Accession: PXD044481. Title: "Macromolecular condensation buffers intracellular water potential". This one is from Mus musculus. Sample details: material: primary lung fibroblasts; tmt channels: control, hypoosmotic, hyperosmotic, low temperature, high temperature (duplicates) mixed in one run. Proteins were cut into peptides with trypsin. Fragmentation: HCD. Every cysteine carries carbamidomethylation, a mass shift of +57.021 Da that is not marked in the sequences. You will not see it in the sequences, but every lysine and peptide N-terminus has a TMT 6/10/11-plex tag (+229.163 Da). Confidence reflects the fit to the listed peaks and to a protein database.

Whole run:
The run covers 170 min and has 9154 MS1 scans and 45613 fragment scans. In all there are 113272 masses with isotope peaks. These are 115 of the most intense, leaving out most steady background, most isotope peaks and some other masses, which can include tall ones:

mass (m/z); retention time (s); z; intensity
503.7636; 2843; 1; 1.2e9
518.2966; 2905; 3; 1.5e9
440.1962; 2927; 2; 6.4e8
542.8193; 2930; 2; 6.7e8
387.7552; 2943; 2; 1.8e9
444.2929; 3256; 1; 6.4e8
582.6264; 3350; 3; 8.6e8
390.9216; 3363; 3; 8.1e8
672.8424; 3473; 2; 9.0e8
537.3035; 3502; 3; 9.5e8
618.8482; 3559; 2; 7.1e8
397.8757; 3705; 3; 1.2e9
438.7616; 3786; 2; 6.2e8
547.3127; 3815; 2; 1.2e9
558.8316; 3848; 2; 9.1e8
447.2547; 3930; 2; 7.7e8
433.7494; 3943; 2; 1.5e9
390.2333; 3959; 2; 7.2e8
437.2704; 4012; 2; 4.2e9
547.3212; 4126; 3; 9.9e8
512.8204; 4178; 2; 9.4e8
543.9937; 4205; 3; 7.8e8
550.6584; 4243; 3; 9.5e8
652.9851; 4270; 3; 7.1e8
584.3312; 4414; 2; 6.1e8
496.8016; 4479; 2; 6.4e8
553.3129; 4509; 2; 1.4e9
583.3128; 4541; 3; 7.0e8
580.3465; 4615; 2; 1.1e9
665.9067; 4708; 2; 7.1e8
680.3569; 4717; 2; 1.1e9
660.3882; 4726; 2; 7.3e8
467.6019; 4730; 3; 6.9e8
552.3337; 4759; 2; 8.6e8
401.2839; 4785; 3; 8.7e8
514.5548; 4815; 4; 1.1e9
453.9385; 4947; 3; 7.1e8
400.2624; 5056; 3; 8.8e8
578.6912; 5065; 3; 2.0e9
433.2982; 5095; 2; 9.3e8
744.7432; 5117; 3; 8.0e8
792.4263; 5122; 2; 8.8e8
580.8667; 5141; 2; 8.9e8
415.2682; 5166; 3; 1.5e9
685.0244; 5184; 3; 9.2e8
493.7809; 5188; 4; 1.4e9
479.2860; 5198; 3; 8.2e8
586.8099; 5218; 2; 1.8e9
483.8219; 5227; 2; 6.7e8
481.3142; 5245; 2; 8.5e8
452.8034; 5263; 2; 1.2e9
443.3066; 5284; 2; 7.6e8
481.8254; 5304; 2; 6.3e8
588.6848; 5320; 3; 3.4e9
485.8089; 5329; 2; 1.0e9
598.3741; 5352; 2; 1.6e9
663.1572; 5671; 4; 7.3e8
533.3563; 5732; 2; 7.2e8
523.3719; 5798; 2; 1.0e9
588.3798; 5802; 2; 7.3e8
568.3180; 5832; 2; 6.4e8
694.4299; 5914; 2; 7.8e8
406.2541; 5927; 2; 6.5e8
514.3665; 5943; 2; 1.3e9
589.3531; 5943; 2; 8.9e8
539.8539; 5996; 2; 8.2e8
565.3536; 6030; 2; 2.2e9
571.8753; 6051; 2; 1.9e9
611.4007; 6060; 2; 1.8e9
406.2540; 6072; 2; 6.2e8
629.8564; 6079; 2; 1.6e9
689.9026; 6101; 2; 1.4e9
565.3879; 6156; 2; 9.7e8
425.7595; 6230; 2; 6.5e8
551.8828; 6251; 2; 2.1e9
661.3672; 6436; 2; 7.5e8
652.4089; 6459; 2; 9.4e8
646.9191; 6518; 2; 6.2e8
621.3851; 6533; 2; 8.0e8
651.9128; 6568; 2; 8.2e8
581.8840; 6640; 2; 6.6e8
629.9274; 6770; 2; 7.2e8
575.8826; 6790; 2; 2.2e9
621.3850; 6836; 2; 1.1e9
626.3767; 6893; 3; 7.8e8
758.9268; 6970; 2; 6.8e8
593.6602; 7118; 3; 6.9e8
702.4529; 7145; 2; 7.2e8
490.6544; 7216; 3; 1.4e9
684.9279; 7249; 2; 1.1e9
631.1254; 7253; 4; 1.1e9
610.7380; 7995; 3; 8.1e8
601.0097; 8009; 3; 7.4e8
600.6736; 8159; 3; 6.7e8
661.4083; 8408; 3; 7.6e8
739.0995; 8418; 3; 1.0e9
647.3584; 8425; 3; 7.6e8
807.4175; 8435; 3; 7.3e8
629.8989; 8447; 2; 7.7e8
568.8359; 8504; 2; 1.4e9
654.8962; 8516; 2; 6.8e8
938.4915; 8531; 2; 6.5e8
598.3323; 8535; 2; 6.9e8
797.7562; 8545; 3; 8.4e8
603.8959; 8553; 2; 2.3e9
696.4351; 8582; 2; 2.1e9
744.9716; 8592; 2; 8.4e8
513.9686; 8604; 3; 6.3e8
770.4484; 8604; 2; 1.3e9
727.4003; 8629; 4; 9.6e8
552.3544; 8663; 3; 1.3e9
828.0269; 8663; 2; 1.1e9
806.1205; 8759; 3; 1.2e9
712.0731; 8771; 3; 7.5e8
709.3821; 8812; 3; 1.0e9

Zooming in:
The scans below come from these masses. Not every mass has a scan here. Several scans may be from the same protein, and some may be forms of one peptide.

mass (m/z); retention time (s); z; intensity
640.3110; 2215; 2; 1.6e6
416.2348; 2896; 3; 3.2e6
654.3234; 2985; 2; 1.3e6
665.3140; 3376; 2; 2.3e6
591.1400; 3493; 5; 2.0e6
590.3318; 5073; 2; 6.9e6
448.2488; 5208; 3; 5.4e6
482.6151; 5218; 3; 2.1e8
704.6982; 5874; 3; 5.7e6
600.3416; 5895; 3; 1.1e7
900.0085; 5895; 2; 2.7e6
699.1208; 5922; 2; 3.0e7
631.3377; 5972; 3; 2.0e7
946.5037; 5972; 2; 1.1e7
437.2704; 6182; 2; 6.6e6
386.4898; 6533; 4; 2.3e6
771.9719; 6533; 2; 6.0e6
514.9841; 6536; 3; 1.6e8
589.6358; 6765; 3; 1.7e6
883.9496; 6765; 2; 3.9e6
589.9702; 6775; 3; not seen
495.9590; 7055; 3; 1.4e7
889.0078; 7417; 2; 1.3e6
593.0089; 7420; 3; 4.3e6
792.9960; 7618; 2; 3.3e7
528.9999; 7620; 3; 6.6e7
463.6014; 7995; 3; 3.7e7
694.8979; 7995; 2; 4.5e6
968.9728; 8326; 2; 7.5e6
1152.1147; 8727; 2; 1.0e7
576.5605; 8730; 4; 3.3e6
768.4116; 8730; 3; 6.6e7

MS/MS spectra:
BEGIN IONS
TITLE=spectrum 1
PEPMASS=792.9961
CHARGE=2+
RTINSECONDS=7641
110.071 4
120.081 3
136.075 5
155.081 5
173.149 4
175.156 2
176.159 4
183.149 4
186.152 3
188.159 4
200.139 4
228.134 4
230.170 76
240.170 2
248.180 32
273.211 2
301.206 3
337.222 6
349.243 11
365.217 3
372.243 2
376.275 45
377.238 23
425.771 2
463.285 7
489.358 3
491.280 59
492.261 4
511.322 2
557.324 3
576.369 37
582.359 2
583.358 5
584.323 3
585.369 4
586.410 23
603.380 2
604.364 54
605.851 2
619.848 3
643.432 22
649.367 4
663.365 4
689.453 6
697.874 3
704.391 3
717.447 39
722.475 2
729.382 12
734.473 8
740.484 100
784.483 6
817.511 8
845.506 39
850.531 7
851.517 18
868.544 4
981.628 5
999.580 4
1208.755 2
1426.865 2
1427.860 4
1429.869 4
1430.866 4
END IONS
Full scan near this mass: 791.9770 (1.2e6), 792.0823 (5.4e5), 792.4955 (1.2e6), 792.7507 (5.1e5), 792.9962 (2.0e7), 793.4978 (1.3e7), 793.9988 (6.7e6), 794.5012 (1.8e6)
What each peak is: 376.28 (y1+); 489.36 (y2+); 586.41 (y3+); 643.43 (y4+); 740.48 (y5+); 868.54 (y6+); 981.63 (y7+); 1208.76 (y9+); 377.24 (b1+); 491.28 (b2+); 604.36 (b3+); 717.45 (b4+); 845.51 (b5+); 999.58 (b7+); 851.52 (y6-NH3+); 349.24 (a1+); 463.29 (a2+); 576.37 (a3+); 689.45 (a4+); 817.51 (a5+); 784.48 (prec-NH3++); 155.08 (PG internal); 200.14 (NI-CO internal); 228.13 (NI internal); 365.22 (PGPI internal); 120.08 (imm. F); 230.17 (intact tag)
Suggested sequence: FNIIQPGPIK - 0.99
Source protein: 2,4-dienoyl-CoA reductase [(3E)-enoyl-CoA-producing], mitochondrial (Decr1, Q9CQ62)

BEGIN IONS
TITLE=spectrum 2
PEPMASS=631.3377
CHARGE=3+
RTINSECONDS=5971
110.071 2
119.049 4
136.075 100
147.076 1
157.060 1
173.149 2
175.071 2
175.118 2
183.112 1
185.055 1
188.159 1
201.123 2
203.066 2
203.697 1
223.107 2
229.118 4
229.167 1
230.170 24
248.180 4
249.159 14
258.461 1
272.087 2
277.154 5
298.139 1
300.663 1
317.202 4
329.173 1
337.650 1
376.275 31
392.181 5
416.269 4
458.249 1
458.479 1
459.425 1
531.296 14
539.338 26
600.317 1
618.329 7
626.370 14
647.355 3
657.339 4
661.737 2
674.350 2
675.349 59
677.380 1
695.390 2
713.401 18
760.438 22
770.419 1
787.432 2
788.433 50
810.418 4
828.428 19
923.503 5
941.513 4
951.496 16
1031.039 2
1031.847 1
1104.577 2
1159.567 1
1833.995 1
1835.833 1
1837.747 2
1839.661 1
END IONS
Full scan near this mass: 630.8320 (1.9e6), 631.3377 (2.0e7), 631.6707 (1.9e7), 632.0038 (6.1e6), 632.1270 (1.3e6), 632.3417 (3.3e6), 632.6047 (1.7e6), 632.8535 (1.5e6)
What each peak is: 376.28 (y1+); 539.34 (y2+); 626.37 (y3+); 713.40 (y4+); 828.43 (y5+); 941.51 (y6+); 1104.58 (y7+); 317.20 (b1+); 416.27 (b2+); 531.30 (b3+); 618.33 (b4+); 675.35 (b5+); 788.43 (b6+); 951.50 (b7+); 695.39 (y4-H2O+); 810.42 (y5-H2O+); 923.50 (y6-H2O+); 600.32 (b4-H2O+); 657.34 (b5-H2O+); 770.42 (b6-H2O+); 647.36 (a5+); 760.44 (a6+); 147.08 (SS-CO internal); 157.06 (SS-H2O internal); 175.07 (SS internal); 185.06 (DS-H2O internal); 201.12 (LD-CO internal); 203.07 (DS internal); 229.12 (LD internal); 249.16 (IY-CO internal); 277.15 (IY internal); 392.18 (YLD internal); 136.08 (imm. Y); 230.17 (intact tag)
Suggested sequence: SVDSGIYLDSSYK - 0.99
Source protein: Caspase-3 (Casp3, P70677)

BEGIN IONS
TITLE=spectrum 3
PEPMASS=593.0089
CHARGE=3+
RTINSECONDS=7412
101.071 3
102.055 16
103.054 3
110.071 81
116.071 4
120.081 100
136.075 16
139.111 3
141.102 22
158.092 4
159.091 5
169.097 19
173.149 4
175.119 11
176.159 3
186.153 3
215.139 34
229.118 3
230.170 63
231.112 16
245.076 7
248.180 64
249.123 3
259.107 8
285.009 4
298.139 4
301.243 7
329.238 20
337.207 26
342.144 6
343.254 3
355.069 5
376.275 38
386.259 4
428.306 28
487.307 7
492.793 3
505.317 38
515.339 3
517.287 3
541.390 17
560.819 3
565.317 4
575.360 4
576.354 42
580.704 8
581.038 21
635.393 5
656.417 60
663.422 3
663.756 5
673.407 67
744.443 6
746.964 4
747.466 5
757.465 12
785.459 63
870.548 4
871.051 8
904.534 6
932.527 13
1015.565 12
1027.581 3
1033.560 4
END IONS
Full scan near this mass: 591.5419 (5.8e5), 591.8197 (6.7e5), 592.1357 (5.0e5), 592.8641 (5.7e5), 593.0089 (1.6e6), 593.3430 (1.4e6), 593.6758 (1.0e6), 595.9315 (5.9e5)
What each peak is: 376.28 (y1+); 505.32 (y2+); 576.35 (y3+); 673.41 (y4+); 337.21 (y4++); 744.44 (y5+); 329.24 (b1+); 428.31 (b2+); 541.39 (b3+); 656.42 (b4+); 785.46 (b5+); 932.53 (b6+); 487.31 (y2-H2O+); 1015.57 (b7-H2O+); 301.24 (a1+); 757.47 (a5+); 904.53 (a6+); 141.10 (AP-CO internal); 169.10 (AP internal); 229.12 (LD internal); 231.11 (FT-H2O internal); 245.08 (DE internal); 249.12 (FT internal); 298.14 (PAE internal); 102.06 (imm. E); 120.08 (imm. F); 230.17 (intact tag)
Suggested sequence: VVLDEFTAPAEK - 0.99
Source protein: NEDD4-binding protein 1 (N4bp1, Q6A037)

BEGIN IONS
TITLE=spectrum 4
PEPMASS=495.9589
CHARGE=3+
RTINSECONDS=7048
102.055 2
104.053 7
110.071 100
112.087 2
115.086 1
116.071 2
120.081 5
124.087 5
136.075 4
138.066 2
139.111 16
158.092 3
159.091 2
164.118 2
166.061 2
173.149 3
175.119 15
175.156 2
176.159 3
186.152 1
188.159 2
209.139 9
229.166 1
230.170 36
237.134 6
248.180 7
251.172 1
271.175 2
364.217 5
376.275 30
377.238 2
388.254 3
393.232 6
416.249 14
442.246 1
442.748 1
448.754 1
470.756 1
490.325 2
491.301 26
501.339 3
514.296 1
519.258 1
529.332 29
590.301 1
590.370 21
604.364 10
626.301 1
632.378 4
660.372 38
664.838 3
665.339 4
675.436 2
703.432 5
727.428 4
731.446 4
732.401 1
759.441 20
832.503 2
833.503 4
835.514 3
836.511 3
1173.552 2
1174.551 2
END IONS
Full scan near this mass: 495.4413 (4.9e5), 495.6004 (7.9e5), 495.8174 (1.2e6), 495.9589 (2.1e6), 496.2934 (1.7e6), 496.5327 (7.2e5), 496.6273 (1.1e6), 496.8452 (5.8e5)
What each peak is: 376.28 (y1+); 491.30 (y2+); 590.37 (y3+); 727.43 (y4+); 364.22 (y4++); 416.25 (b1+); 529.33 (b2+); 660.37 (b3+); 759.44 (b4+); 448.75 (b5++); 470.76 (y6-NH3++); 388.25 (a1+); 501.34 (a2+); 632.38 (a3+); 731.45 (a4+); 209.14 (VH-CO internal); 237.13 (VH internal); 104.05 (imm. M); 110.07 (imm. H); 159.09 (imm. W); 230.17 (intact tag)
Suggested sequence: WLMVHVDK - 0.99
Source protein: Ubiquitin carboxyl-terminal hydrolase 47 (Usp47, A0A1L1SV73)

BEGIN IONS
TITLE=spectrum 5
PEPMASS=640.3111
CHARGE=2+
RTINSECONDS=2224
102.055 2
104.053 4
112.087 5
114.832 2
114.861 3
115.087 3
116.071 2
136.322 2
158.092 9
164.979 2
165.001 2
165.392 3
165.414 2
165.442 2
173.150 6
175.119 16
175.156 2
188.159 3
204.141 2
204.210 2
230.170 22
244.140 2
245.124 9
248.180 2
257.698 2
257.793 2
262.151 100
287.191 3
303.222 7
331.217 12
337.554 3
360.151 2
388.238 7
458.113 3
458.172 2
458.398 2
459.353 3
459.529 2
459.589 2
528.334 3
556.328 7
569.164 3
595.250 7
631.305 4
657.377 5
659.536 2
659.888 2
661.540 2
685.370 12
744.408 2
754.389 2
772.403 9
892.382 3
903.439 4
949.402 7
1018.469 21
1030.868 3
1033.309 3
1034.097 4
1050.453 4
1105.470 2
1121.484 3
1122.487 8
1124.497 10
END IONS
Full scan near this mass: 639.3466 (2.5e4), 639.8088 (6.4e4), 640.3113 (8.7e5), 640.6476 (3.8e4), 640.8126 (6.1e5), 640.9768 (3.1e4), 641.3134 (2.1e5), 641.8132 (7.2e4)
What each peak is: 175.12 (y1+); 262.15 (y2+); 595.25 (y5+); 892.38 (y8+); 949.40 (y9+); 331.22 (b1+); 388.24 (b2+); 556.33 (b4+); 685.37 (b5+); 772.40 (b6+); 903.44 (b7+); 1018.47 (b8+); 158.09 (y1-NH3+); 244.14 (y2-H2O+); 245.12 (y2-NH3+); 360.15 (y3-NH3+); 754.39 (b6-H2O+); 303.22 (a1+); 528.33 (a4+); 657.38 (a5+); 744.41 (a6+); 631.31 (prec-H2O++); 102.06 (imm. E); 104.05 (imm. M); 112.09 (imm. R-NH3); 230.17 (intact tag)
Suggested sequence: TGPAESMDSR - 0.99
Source protein: Signal-induced proliferation-associated 1-like protein 1 (Sipa1l1, Q8C0T5)

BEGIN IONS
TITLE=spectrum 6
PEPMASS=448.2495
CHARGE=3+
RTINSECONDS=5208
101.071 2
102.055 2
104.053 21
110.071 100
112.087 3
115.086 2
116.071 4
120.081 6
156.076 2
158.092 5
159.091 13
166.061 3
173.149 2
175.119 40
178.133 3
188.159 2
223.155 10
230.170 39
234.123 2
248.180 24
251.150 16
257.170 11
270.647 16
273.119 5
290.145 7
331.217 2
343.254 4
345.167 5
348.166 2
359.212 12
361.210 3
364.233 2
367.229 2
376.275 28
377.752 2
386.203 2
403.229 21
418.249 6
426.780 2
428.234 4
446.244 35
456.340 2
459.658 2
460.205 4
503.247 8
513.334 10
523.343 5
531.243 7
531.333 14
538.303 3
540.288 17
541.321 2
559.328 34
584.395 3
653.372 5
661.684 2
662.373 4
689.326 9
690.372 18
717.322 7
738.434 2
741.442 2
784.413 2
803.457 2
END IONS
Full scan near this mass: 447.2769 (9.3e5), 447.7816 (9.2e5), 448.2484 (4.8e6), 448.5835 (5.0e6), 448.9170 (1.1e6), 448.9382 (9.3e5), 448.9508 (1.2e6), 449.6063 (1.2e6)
What each peak is: 175.12 (y1+); 290.15 (y2+); 403.23 (y3+); 540.29 (y4+); 270.65 (y4++); 653.37 (y5+); 784.41 (y6+); 359.21 (b1+); 446.24 (b2+); 559.33 (b3+); 690.37 (b4+); 803.46 (b5+); 158.09 (y1-NH3+); 273.12 (y2-NH3+); 386.20 (y3-NH3+); 428.23 (b2-H2O+); 541.32 (b3-H2O+); 331.22 (a1+); 418.25 (a2+); 531.33 (a3+); 662.37 (a4+); 223.16 (LH-CO internal); 251.15 (LH internal); 364.23 (LHL internal); 102.06 (imm. E); 104.05 (imm. M); 110.07 (imm. H); 112.09 (imm. R-NH3); 230.17 (intact tag)
Suggested sequence: ESLMLHLDR - 0.99
Source protein: Signal-induced proliferation-associated 1-like protein 1 (Sipa1l1, Q8C0T5)

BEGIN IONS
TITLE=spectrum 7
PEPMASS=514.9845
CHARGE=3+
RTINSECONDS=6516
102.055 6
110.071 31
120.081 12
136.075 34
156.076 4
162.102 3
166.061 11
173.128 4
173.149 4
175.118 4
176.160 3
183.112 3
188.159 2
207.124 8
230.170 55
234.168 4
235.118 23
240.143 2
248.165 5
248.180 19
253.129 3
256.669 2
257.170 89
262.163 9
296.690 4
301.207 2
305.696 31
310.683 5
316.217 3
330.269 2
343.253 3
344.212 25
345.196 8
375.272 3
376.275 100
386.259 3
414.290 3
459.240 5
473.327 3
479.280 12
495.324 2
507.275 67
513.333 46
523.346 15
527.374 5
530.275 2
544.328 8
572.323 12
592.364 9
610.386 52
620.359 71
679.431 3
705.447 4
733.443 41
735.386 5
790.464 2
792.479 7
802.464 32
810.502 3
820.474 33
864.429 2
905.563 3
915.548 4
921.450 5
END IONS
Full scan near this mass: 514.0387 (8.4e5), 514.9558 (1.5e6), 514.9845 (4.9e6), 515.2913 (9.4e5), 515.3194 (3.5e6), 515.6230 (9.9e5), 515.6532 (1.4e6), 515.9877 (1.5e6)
What each peak is: 376.28 (y1+); 513.33 (y2+); 257.17 (y2++); 610.39 (y3+); 305.70 (y3++); 810.50 (y5+); 344.21 (b1+); 507.28 (b2+); 620.36 (b3+); 733.44 (b4+); 820.47 (b5+); 495.32 (y2-H2O+); 802.46 (b5-H2O+); 915.55 (b6-H2O+); 316.22 (a1+); 479.28 (a2+); 592.36 (a3+); 705.45 (a4+); 792.48 (a5+); 207.12 (PH-CO internal); 235.12 (PH internal); 110.07 (imm. H); 136.08 (imm. Y); 230.17 (intact tag)
Suggested sequence: NYLLSLPHK - 0.99
Source protein: Mitogen-activated protein kinase 1 (Mapk1, P63085)

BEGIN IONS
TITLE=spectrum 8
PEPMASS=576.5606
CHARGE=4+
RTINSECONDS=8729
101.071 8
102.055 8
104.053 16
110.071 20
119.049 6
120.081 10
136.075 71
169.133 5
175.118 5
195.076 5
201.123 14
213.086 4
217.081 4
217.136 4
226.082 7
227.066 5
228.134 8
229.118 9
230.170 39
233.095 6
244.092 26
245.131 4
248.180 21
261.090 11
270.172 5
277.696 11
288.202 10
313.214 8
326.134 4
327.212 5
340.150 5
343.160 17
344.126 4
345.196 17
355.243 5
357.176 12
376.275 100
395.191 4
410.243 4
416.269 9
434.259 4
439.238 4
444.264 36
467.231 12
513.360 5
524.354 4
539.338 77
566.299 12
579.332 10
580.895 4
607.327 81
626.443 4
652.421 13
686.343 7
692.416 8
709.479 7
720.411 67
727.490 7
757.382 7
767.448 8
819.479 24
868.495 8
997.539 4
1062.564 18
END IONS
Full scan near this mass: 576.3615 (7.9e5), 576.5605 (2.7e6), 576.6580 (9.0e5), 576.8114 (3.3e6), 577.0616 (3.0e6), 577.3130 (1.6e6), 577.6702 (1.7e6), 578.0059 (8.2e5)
What each peak is: 376.28 (y1+); 539.34 (y2+); 270.17 (y2++); 652.42 (y3+); 767.45 (y4+); 868.50 (y5+); 997.54 (y6+); 345.20 (b1+); 444.26 (b2+); 607.33 (b3+); 720.41 (b4+); 819.48 (b5+); 1062.56 (b7+); 416.27 (a2+); 579.33 (a3+); 692.42 (a4+); 201.12 (DL-CO internal); 217.08 (TD internal); 217.14 (LM-CO internal); 228.13 (VQ internal); 229.12 (DL internal); 233.10 (ME-CO internal); 244.09 (QD internal); 245.13 (LM internal); 261.09 (ME internal); 343.16 (VQD internal); 357.18 (QDL internal); 101.07 (imm. Q); 102.06 (imm. E); 104.05 (imm. M); 136.08 (imm. Y); 230.17 (intact tag)
Suggested sequence: DVYIVQDLMETDLYK - 0.99
Source protein: Mitogen-activated protein kinase 1 (Mapk1, P63085) (or a close relative)

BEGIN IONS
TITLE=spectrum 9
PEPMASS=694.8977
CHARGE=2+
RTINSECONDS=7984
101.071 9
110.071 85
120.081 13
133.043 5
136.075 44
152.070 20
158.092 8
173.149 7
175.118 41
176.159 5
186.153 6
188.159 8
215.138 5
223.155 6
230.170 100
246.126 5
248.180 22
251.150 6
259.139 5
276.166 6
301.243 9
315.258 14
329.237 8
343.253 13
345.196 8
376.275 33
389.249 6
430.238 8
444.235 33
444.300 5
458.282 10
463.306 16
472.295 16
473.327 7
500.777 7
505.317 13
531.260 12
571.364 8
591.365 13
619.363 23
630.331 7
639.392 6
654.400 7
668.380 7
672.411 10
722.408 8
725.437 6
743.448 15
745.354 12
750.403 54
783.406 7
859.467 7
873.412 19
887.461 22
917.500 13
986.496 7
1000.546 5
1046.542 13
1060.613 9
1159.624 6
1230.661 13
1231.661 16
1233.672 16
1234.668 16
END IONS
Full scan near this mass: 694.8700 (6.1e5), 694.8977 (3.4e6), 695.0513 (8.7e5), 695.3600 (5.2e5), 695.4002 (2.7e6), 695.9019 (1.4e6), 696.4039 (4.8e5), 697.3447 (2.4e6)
What each peak is: 175.12 (y1+); 276.17 (y2+); 389.25 (y3+); 639.39 (y5+); 917.50 (y7+); 1046.54 (y8+); 343.25 (b1+); 472.30 (b2+); 619.36 (b3+); 750.40 (b4+); 887.46 (b5+); 444.24 (b5++); 1000.55 (b6+); 500.78 (b6++); 158.09 (y1-NH3+); 259.14 (y2-NH3+); 315.26 (a1+); 444.30 (a2+); 591.37 (a3+); 722.41 (a4+); 859.47 (a5+); 215.14 (LT internal); 223.16 (HI-CO internal); 251.15 (HI internal); 110.07 (imm. H); 120.08 (imm. F); 230.17 (intact tag)
Suggested sequence: LEFMHILTR - 0.99
Source protein: Caspase-3 (Casp3, P70677)

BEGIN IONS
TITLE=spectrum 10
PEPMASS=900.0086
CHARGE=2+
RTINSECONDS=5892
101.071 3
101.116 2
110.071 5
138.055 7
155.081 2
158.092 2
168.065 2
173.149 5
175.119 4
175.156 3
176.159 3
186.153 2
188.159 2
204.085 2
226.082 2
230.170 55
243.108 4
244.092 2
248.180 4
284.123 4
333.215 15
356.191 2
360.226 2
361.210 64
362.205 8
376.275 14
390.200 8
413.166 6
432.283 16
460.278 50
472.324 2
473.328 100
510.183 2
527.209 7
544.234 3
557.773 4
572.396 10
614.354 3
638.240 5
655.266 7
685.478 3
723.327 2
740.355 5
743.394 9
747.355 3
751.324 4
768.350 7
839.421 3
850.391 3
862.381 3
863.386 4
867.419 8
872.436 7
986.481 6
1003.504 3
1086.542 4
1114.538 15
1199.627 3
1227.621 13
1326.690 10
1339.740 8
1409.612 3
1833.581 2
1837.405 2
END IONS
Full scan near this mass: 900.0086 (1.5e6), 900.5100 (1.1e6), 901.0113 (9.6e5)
What each peak is: 376.28 (y1+); 473.33 (y2+); 572.40 (y3+); 685.48 (y4+); 1339.74 (y10+); 361.21 (b1+); 460.28 (b2+); 614.35 (b4+); 743.39 (b5+); 872.44 (b6+); 986.48 (b7+); 1114.54 (b8+); 1227.62 (b9+); 1326.69 (b10+); 333.22 (a1+); 432.28 (a2+); 1086.54 (a8+); 1199.63 (a9+); 155.08 (PG internal); 226.08 (EN-H2O internal); 243.11 (NQ internal); 244.09 (EN internal); 284.12 (PGE internal); 356.19 (NQL internal); 413.17 (PGEE internal); 527.21 (PGEEN internal); 655.27 (PGEENQ internal); 101.07 (imm. Q); 230.17 (intact tag)
Suggested sequence: MVPGEENQLVPK - 0.99
Source protein: Ubiquitin carboxyl-terminal hydrolase 47 (Usp47, A0A1L1SV73)

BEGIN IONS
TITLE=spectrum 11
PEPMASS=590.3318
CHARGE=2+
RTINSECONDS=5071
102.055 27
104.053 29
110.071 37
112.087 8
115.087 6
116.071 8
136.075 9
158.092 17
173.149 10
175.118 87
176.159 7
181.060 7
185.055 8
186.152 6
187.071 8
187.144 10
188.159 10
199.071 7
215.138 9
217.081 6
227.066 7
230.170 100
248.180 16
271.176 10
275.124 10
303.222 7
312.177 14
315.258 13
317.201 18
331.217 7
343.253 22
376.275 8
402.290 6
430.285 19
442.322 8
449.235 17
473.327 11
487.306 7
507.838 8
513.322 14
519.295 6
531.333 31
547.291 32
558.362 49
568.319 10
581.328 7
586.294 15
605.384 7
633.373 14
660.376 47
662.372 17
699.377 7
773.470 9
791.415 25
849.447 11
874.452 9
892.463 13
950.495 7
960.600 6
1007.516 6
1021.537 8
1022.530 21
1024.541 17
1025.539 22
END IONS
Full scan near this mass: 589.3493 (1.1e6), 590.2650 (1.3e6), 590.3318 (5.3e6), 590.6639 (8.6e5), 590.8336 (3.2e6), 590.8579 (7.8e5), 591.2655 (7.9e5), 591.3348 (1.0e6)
What each peak is: 175.12 (y1+); 633.37 (y5+); 849.45 (y7+); 331.22 (b1+); 547.29 (b3+); 660.38 (b4+); 791.42 (b5+); 892.46 (b6+); 158.09 (y1-NH3+); 271.18 (y2-NH3+); 874.45 (b6-H2O+); 303.22 (a1+); 519.30 (a3+); 581.33 (prec-H2O++); 102.06 (imm. E); 104.05 (imm. M); 112.09 (imm. R-NH3); 230.17 (intact tag)
Suggested sequence: TSELMTLR - 0.99
Source protein: Signal-induced proliferation-associated 1-like protein 1 (Sipa1l1, Q8C0T5)

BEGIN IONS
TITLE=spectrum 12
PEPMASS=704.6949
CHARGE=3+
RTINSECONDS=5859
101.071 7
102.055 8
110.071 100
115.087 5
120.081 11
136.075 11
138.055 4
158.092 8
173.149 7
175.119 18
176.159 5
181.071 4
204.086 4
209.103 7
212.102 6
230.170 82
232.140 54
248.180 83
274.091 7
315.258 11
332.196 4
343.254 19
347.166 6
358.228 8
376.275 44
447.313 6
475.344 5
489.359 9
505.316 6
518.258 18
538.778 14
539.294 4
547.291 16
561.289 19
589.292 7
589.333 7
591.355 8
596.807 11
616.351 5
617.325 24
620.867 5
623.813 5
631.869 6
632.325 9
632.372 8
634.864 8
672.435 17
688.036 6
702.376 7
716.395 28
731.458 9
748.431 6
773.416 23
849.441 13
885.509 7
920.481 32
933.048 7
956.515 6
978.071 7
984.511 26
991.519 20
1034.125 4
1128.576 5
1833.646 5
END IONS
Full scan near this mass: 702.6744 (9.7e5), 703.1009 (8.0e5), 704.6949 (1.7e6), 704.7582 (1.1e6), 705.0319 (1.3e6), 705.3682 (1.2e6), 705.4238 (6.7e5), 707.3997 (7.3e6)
What each peak is: 175.12 (y1+); 232.14 (y2+); 347.17 (y3+); 589.29 (y5+); 702.38 (y6+); 849.44 (y7+); 920.48 (y8+); 991.52 (y9+); 1128.58 (y10+); 358.23 (b1+); 518.26 (b2+); 617.33 (b3+); 716.40 (b4+); 773.42 (b5+); 984.51 (b7+); 561.29 (b8++); 596.81 (b9++); 632.33 (b10++); 158.09 (y1-NH3+); 623.81 (b10-NH3++); 589.33 (a3+); 956.52 (a7+); 209.10 (HA internal); 212.10 (PN internal); 332.20 (AFL internal); 101.07 (imm. Q); 102.06 (imm. E); 110.07 (imm. H); 120.08 (imm. F); 230.17 (intact tag)
Suggested sequence: QCVVGPNHAAFLLEDGR - 0.90
Source protein: E3 ubiquitin-protein ligase UBR5 (Ubr5, Q80TP3)

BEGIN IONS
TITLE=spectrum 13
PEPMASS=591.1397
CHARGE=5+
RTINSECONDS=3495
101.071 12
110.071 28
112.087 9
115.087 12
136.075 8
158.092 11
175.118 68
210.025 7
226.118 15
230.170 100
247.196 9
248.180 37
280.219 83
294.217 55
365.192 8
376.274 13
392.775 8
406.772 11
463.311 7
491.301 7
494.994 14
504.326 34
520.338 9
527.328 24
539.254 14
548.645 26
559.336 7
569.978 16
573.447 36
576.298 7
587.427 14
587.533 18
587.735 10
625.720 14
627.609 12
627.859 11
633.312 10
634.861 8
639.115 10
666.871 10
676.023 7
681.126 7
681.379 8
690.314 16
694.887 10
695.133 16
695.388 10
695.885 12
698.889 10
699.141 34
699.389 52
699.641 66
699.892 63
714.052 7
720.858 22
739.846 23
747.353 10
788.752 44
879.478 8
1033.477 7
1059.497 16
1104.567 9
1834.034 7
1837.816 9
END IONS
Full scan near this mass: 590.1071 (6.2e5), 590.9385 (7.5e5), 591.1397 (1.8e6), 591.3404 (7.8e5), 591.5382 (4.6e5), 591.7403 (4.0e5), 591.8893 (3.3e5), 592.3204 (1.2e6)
What each peak is: 175.12 (y1+); 633.31 (y5+); 747.35 (y6+); 1059.50 (y9+); 720.86 (y12++); 676.02 (y15+++); 788.75 (y18+++); 587.43 (b1+); 294.22 (b1++); 406.77 (b3++); 463.31 (b4++); 520.34 (b5++); 504.33 (b7+++); 158.09 (y1-NH3+); 587.53 (prec-NH3^5); 101.07 (imm. Q); 112.09 (imm. R-NH3); 230.17 (intact tag); 587.74 (prec-NH3^5 isotope)
Suggested sequence: KPQLNNKPQRPSQNGCQIR at M+1 - 0.98
Source protein: Paired amphipathic helix protein Sin3a (Sin3a, Q60520)

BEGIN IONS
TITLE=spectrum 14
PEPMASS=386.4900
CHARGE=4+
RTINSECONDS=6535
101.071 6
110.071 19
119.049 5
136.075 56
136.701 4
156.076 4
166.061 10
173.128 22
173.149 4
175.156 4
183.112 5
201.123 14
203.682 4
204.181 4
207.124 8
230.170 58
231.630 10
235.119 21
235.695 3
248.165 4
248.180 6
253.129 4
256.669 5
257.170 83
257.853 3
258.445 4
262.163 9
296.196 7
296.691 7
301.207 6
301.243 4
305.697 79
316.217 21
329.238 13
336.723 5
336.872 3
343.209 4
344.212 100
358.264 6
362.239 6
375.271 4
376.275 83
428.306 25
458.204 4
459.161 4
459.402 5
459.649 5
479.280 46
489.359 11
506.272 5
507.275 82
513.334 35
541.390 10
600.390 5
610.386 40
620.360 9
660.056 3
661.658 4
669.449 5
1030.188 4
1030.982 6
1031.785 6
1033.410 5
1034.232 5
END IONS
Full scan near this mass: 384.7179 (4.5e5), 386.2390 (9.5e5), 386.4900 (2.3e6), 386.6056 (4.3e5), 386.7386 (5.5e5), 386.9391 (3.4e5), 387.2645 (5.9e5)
The same neutral mass as scan 7, at another charge and at about the same time. Recurring here: scan 7's b1+, b2+, b3+, y1+, y2+, y2++, y3+ and y3++.
What each peak is: 376.28 (y1+); 513.33 (y2+); 257.17 (y2++); 610.39 (y3+); 305.70 (y3++); 362.24 (y4++); 344.21 (b1+); 507.28 (b2+); 620.36 (b3+); 358.26 (y1-H2O+); 316.22 (a1+); 479.28 (a2+); 173.13 (LS-CO internal); 183.11 (LS-H2O internal); 201.12 (LS internal); 207.12 (PH-CO internal); 235.12 (PH internal); 110.07 (imm. H); 136.08 (imm. Y); 230.17 (intact tag)
Suggested sequence: NYLLSLPHK - 0.99
Source protein: Mitogen-activated protein kinase 1 (Mapk1, P63085)

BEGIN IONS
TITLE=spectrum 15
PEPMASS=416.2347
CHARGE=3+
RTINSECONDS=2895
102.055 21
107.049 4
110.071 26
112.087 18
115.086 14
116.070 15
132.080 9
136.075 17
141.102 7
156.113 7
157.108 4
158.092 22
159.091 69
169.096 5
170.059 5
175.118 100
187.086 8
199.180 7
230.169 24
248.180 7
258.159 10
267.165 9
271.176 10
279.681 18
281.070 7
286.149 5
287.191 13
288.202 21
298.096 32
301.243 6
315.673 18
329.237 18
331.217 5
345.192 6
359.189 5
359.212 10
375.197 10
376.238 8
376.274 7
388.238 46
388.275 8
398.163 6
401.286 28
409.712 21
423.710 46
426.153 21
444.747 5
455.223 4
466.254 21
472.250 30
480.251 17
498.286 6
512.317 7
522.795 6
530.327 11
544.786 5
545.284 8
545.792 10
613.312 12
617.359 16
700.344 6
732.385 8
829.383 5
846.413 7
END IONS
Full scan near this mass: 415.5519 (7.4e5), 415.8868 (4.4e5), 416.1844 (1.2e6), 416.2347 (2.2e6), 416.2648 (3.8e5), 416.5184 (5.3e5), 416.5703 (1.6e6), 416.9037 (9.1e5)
What each peak is: 175.12 (y1+); 288.20 (y2+); 401.29 (y3+); 530.33 (y4+); 617.36 (y5+); 732.39 (y6+); 444.75 (y7++); 359.21 (b1+); 258.16 (b2++); 315.67 (b3++); 359.19 (b4++); 846.41 (b5+); 423.71 (b5++); 480.25 (b6++); 157.11 (y1-H2O+); 158.09 (y1-NH3+); 271.18 (y2-NH3+); 512.32 (y4-H2O+); 498.29 (b2-NH3+); 613.31 (b3-NH3+); 700.34 (b4-NH3+); 829.38 (b5-NH3+); 331.22 (a1+); 102.06 (imm. E); 112.09 (imm. R-NH3); 230.17 (intact tag)
Suggested sequence: ERDSELLR - 0.99
Source protein: E3 ubiquitin-protein ligase UBR5 (Ubr5, Q80TP3)

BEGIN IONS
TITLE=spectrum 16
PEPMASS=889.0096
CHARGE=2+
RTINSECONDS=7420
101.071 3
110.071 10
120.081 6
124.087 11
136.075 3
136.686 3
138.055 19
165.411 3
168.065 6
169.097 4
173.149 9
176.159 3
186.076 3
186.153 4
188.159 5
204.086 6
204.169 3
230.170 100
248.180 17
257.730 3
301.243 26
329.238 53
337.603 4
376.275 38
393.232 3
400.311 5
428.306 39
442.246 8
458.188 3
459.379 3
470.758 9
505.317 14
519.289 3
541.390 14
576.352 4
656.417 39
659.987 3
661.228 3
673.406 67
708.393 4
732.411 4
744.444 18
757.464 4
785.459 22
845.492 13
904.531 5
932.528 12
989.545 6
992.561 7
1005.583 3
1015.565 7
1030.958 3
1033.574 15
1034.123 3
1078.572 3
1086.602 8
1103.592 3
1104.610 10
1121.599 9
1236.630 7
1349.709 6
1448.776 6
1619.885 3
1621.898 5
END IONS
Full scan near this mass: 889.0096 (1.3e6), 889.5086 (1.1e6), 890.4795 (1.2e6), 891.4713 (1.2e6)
The same neutral mass as scan 3, in a different charge state and at about the same time. Shared peaks include that scan's b4+, b5+, b6+, y1+, y2+, y3+, y4+ and y5+.
What each peak is: 376.28 (y1+); 505.32 (y2+); 576.35 (y3+); 673.41 (y4+); 744.44 (y5+); 845.49 (y6+); 992.56 (y7+); 1121.60 (y8+); 1236.63 (y9+); 1349.71 (y10+); 1448.78 (y11+); 329.24 (b1+); 428.31 (b2+); 541.39 (b3+); 656.42 (b4+); 785.46 (b5+); 932.53 (b6+); 1033.57 (b7+); 1104.61 (b8+); 1103.59 (y8-H2O+); 1015.57 (b7-H2O+); 1086.60 (b8-H2O+); 301.24 (a1+); 400.31 (a2+); 757.46 (a5+); 904.53 (a6+); 1005.58 (a7+); 169.10 (AP internal); 120.08 (imm. F); 230.17 (intact tag)
Suggested sequence: VVLDEFTAPAEK - 0.99
Source protein: NEDD4-binding protein 1 (N4bp1, Q6A037)

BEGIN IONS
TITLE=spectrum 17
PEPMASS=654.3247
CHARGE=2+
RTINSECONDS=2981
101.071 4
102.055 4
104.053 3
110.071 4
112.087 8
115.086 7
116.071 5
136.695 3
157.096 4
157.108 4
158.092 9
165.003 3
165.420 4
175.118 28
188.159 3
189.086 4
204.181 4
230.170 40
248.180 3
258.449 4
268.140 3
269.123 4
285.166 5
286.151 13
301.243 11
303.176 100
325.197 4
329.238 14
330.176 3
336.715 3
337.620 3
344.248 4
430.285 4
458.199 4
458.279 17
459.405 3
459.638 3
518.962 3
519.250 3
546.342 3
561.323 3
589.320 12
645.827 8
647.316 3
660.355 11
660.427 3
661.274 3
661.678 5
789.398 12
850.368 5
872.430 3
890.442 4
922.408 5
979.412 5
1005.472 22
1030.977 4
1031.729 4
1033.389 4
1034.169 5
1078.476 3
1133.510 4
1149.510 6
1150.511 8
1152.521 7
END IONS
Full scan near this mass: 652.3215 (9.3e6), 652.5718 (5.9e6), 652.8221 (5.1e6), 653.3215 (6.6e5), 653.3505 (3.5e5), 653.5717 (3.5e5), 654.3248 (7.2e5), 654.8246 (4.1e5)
What each peak is: 175.12 (y1+); 303.18 (y2+); 519.25 (y4+); 850.37 (y7+); 979.41 (y8+); 329.24 (b1+); 458.28 (b2+); 589.32 (b3+); 660.36 (b4+); 789.40 (b5+); 890.44 (b6+); 1005.47 (b7+); 157.11 (y1-H2O+); 158.09 (y1-NH3+); 285.17 (y2-H2O+); 286.15 (y2-NH3+); 872.43 (b6-H2O+); 301.24 (a1+); 430.29 (a2+); 561.32 (a3+); 101.07 (imm. Q); 102.06 (imm. E); 104.05 (imm. M); 112.09 (imm. R-NH3); 230.17 (intact tag)
Suggested sequence: VEMAETDQR - 0.99
Source protein: Ubiquitin carboxyl-terminal hydrolase 47 (Usp47, A0A1L1SV73)

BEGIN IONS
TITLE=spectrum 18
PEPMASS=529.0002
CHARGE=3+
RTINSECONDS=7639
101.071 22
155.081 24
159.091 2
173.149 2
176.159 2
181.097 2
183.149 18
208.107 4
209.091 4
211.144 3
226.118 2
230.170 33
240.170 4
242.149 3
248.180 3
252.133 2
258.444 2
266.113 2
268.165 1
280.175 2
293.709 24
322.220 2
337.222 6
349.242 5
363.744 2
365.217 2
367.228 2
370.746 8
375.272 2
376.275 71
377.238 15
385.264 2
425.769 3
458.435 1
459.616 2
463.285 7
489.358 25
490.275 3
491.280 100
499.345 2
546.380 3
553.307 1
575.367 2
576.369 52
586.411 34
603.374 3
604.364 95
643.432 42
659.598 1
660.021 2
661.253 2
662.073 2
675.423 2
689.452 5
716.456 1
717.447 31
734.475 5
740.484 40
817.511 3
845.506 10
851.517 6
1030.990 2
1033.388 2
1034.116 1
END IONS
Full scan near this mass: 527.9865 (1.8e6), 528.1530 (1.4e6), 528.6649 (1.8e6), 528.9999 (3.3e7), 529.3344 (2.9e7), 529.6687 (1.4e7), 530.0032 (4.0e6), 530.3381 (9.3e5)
Same neutral mass as scan 1, at another charge and at about the same time. Recurring here: scan 1's b3+, b4+, b5+, y1+, y2+, y3+, y4+ and y5+.
What each peak is: 376.28 (y1+); 489.36 (y2+); 586.41 (y3+); 293.71 (y3++); 643.43 (y4+); 322.22 (y4++); 740.48 (y5+); 370.75 (y5++); 377.24 (b1+); 491.28 (b2+); 604.36 (b3+); 717.45 (b4+); 845.51 (b5+); 851.52 (y6-NH3+); 349.24 (a1+); 463.29 (a2+); 576.37 (a3+); 689.45 (a4+); 817.51 (a5+); 155.08 (PG internal); 183.15 (PI-CO internal); 211.14 (PI internal); 226.12 (QP internal); 242.15 (IQ internal); 252.13 (PGP internal); 268.17 (GPI internal); 365.22 (PGPI internal); 101.07 (imm. Q); 230.17 (intact tag)
Suggested sequence: FNIIQPGPIK - 0.99
Source protein: 2,4-dienoyl-CoA reductase [(3E)-enoyl-CoA-producing], mitochondrial (Decr1, Q9CQ62)

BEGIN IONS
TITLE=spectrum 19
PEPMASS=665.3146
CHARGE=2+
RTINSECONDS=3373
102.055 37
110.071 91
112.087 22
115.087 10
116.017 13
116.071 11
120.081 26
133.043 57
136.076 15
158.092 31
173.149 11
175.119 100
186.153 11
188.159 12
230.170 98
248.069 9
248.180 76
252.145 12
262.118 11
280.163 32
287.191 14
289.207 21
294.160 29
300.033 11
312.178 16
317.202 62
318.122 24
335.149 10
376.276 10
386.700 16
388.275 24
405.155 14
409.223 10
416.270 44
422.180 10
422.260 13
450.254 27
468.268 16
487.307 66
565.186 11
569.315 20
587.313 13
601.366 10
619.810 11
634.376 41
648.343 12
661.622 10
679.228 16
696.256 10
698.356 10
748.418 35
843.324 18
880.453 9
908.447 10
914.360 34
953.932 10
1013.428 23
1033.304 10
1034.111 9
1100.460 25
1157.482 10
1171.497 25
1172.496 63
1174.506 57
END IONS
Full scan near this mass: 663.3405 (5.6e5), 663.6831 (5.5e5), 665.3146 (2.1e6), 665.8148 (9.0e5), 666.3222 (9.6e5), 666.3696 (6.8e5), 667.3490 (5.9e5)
What each peak is: 175.12 (y1+); 335.15 (y2+); 422.18 (y3+); 696.26 (y5+); 843.32 (y6+); 914.36 (y7+); 1013.43 (y8+); 317.20 (b1+); 416.27 (b2+); 487.31 (b3+); 634.38 (b4+); 748.42 (b5+); 908.45 (b6+); 158.09 (y1-NH3+); 318.12 (y2-NH3+); 405.16 (y3-NH3+); 565.19 (y4-NH3+); 679.23 (y5-NH3+); 289.21 (a1+); 388.28 (a2+); 880.45 (a6+); 112.09 (imm. R-NH3); 120.08 (imm. F); 133.04 (imm. C(cam)); 230.17 (intact tag)
Suggested sequence: SVAFNCSCR - 0.99
Source protein: Signal-induced proliferation-associated 1-like protein 1 (Sipa1l1, Q8C0T5)

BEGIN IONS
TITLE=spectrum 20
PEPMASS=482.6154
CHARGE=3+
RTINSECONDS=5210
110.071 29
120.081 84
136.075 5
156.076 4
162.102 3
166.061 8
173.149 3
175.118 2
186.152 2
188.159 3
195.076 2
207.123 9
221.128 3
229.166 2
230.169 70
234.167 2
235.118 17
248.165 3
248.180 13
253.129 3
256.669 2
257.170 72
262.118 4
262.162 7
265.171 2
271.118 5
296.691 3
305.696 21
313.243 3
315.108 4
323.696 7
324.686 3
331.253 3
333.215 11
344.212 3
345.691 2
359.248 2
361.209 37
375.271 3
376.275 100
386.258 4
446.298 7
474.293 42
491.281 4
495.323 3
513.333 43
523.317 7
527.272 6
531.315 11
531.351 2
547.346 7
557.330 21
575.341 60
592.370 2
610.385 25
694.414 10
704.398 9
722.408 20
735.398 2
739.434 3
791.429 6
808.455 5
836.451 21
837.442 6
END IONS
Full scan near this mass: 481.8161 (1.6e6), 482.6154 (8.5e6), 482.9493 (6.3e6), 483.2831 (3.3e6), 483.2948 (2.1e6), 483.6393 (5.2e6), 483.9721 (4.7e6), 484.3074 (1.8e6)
What each peak is: 376.28 (y1+); 513.33 (y2+); 257.17 (y2++); 610.39 (y3+); 305.70 (y3++); 361.21 (b1+); 474.29 (b2+); 575.34 (b3+); 722.41 (b4+); 836.45 (b5+); 359.25 (y1-NH3+); 495.32 (y2-H2O+); 557.33 (b3-H2O+); 704.40 (b4-H2O+); 527.27 (b7-NH3++); 333.22 (a1+); 446.30 (a2+); 547.35 (a3+); 694.41 (a4+); 808.46 (a5+); 207.12 (PH-CO internal); 235.12 (PH internal); 262.12 (FN internal); 110.07 (imm. H); 120.08 (imm. F); 230.17 (intact tag)
Suggested sequence: MLTFNPHK - 0.99
Source protein: Mitogen-activated protein kinase 1 (Mapk1, P63085) (or a close relative)

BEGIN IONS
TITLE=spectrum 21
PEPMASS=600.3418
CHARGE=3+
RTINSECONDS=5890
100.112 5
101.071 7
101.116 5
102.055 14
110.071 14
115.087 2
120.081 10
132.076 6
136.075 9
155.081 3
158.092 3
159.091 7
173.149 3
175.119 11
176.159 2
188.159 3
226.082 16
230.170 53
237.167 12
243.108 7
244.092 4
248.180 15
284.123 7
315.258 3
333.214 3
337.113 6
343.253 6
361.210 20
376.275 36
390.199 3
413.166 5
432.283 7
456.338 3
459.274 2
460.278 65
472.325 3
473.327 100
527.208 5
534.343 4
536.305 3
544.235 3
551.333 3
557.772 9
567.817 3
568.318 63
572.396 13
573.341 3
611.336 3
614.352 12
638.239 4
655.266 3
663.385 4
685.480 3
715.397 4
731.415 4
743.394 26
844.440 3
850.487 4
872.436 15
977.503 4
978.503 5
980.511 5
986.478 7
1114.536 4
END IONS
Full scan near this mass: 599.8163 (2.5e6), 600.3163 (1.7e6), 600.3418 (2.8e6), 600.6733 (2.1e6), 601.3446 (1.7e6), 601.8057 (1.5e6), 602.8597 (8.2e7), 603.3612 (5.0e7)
Same neutral mass as scan 10, at another charge and at about the same time. The peaks in common include scan 10's b5+, b6+, b7+, b8+, y1+, y2+, y3+ and y4+.
What each peak is: 376.28 (y1+); 473.33 (y2+); 237.17 (y2++); 572.40 (y3+); 685.48 (y4+); 361.21 (b1+); 460.28 (b2+); 614.35 (b4+); 743.39 (b5+); 872.44 (b6+); 986.48 (b7+); 1114.54 (b8+); 333.21 (a1+); 432.28 (a2+); 715.40 (a5+); 844.44 (a6+); 155.08 (PG internal); 226.08 (EN-H2O internal); 243.11 (NQ internal); 244.09 (EN internal); 284.12 (PGE internal); 413.17 (PGEE internal); 527.21 (PGEEN internal); 655.27 (PGEENQ internal); 101.07 (imm. Q); 102.06 (imm. E); 230.17 (intact tag)
Suggested sequence: MVPGEENQLVPK - 0.99
Source protein: Ubiquitin carboxyl-terminal hydrolase 47 (Usp47, A0A1L1SV73)

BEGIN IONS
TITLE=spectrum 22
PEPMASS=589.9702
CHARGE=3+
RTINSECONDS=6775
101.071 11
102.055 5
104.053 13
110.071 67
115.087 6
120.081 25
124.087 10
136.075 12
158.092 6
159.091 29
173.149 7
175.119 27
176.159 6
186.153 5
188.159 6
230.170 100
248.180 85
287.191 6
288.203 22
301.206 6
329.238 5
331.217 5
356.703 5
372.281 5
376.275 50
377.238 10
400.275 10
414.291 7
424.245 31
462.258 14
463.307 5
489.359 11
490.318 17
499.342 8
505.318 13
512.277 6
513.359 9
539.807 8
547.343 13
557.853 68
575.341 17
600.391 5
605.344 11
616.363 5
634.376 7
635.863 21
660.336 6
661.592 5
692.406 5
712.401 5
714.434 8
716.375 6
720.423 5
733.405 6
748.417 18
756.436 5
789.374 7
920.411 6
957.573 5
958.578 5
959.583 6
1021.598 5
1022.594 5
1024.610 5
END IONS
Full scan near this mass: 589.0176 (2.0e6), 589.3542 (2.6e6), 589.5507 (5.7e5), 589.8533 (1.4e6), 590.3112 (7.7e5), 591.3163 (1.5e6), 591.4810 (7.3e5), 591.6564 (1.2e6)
What each peak is: 175.12 (y1+); 288.20 (y2+); 660.34 (y5+); 789.37 (y6+); 920.41 (y7+); 377.24 (b1+); 490.32 (b2+); 547.34 (b3+); 634.38 (b4+); 748.42 (b5+); 158.09 (y1-NH3+); 616.36 (b4-H2O+); 720.42 (a5+); 101.07 (imm. Q); 102.06 (imm. E); 104.05 (imm. M); 120.08 (imm. F); 230.17 (intact tag)
Suggested sequence: FLGSNVMEEQDLR at M+1 - 0.99
Source protein: Ankyrin repeat and SAM domain-containing protein 1A (Anks1a, P59672)

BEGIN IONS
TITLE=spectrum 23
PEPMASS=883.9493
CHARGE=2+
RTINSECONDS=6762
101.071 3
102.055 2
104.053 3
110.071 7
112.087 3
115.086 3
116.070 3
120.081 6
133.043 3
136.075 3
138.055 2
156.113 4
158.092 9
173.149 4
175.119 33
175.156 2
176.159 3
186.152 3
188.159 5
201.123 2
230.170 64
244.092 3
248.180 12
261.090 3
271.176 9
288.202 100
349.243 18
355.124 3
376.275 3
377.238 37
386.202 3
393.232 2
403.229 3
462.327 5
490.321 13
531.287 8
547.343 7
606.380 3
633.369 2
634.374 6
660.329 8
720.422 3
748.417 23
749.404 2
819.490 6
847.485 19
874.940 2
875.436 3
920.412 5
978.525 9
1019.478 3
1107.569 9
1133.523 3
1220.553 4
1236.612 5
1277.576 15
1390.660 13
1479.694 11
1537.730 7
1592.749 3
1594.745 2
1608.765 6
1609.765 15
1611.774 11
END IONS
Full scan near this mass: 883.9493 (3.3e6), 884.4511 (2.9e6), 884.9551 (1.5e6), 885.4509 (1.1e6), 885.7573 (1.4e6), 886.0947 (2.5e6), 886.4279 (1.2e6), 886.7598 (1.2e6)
What each peak is: 175.12 (y1+); 288.20 (y2+); 403.23 (y3+); 531.29 (y4+); 660.33 (y5+); 920.41 (y7+); 1019.48 (y8+); 1133.52 (y9+); 1220.55 (y10+); 1277.58 (y11+); 1390.66 (y12+); 377.24 (b1+); 490.32 (b2+); 547.34 (b3+); 634.37 (b4+); 748.42 (b5+); 847.49 (b6+); 978.53 (b7+); 1107.57 (b8+); 1236.61 (b9+); 1479.69 (b11+); 158.09 (y1-NH3+); 271.18 (y2-NH3+); 386.20 (y3-NH3+); 349.24 (a1+); 462.33 (a2+); 606.38 (a4+); 720.42 (a5+); 819.49 (a6+); 874.94 (prec-H2O++); 875.44 (prec-NH3++); 244.09 (QD internal); 261.09 (ME internal); 101.07 (imm. Q); 102.06 (imm. E); 104.05 (imm. M); 112.09 (imm. R-NH3); 120.08 (imm. F); 230.17 (intact tag)
Suggested sequence: FLGSNVMEEQDLR - 0.99
Source protein: Ankyrin repeat and SAM domain-containing protein 1A (Anks1a, P59672)

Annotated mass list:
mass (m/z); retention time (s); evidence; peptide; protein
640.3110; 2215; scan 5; TGPAESMDSR; Sipa1l1
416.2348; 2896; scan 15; ERDSELLR; Ubr5
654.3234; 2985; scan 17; VEMAETDQR; Usp47
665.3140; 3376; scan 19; SVAFNCSCR; Sipa1l1
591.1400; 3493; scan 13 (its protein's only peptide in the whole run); KPQLNNKPQRPSQNGCQIR at M+1; Sin3a (rests on one peptide)
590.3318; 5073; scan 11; TSELMTLR; Sipa1l1
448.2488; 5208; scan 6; ESLMLHLDR; Sipa1l1
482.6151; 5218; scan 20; MLTFNPHK; Mapk1 (or a close relative)
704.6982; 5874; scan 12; QCVVGPNHAAFLLEDGR; Ubr5
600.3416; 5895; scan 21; MVPGEENQLVPK; Usp47
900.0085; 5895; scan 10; MVPGEENQLVPK; Usp47
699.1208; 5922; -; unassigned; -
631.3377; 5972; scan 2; SVDSGIYLDSSYK; Casp3
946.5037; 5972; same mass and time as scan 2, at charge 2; SVDSGIYLDSSYK; Casp3
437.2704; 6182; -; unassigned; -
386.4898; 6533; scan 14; NYLLSLPHK; Mapk1
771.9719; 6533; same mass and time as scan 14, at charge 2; NYLLSLPHK; Mapk1
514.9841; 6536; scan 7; NYLLSLPHK; Mapk1
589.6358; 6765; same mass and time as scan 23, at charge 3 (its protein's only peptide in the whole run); FLGSNVMEEQDLR; Anks1a (rests on one peptide)
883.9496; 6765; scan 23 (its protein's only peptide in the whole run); FLGSNVMEEQDLR; Anks1a (rests on one peptide)
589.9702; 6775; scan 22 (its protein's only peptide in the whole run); FLGSNVMEEQDLR at M+1; Anks1a (rests on one peptide)
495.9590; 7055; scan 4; WLMVHVDK; Usp47
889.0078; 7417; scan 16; VVLDEFTAPAEK; N4bp1
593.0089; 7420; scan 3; VVLDEFTAPAEK; N4bp1
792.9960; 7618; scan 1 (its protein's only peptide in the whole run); FNIIQPGPIK; Decr1 (rests on one peptide)
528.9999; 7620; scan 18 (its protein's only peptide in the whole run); FNIIQPGPIK; Decr1 (rests on one peptide)
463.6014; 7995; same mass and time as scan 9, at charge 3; LEFMHILTR; Casp3
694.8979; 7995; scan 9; LEFMHILTR; Casp3
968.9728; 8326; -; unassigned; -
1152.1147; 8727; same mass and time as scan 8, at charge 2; DVYIVQDLMETDLYK; Mapk1 (or a close relative)
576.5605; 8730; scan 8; DVYIVQDLMETDLYK; Mapk1 (or a close relative)
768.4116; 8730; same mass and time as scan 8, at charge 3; DVYIVQDLMETDLYK; Mapk1 (or a close relative)

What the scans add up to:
- Scans 2 and 9: 2 peptides of Caspase-3 (Casp3, P70677). These scans cover residues 26-38 and 230-238 of its 277 residues.
- Scans 4, 10, 17 and 21: 3 peptides of Ubiquitin carboxyl-terminal hydrolase 47 (Usp47, A0A1L1SV73). These scans cover residues 1-12, 463-471 and 1052-1059 of its 1376 residues.
- Scans 5, 6, 11 and 19: 4 peptides of Signal-induced proliferation-associated 1-like protein 1 (Sipa1l1, Q8C0T5). These scans cover residues 143-152, 468-476, 541-548 and 894-902 of its 1782 residues.
- Scans 7, 8, 14 and 20: 3 peptides of Mitogen-activated protein kinase 1 (Mapk1, P63085). These scans cover residues 98-112, 260-268 and 291-298 of its 358 residues. 2 of the peptides could also come from a close relative.
- Scans 12 and 15: 2 peptides of E3 ubiquitin-protein ligase UBR5 (Ubr5, Q80TP3). These scans cover residues 50-66 and 296-303 of its 2792 residues.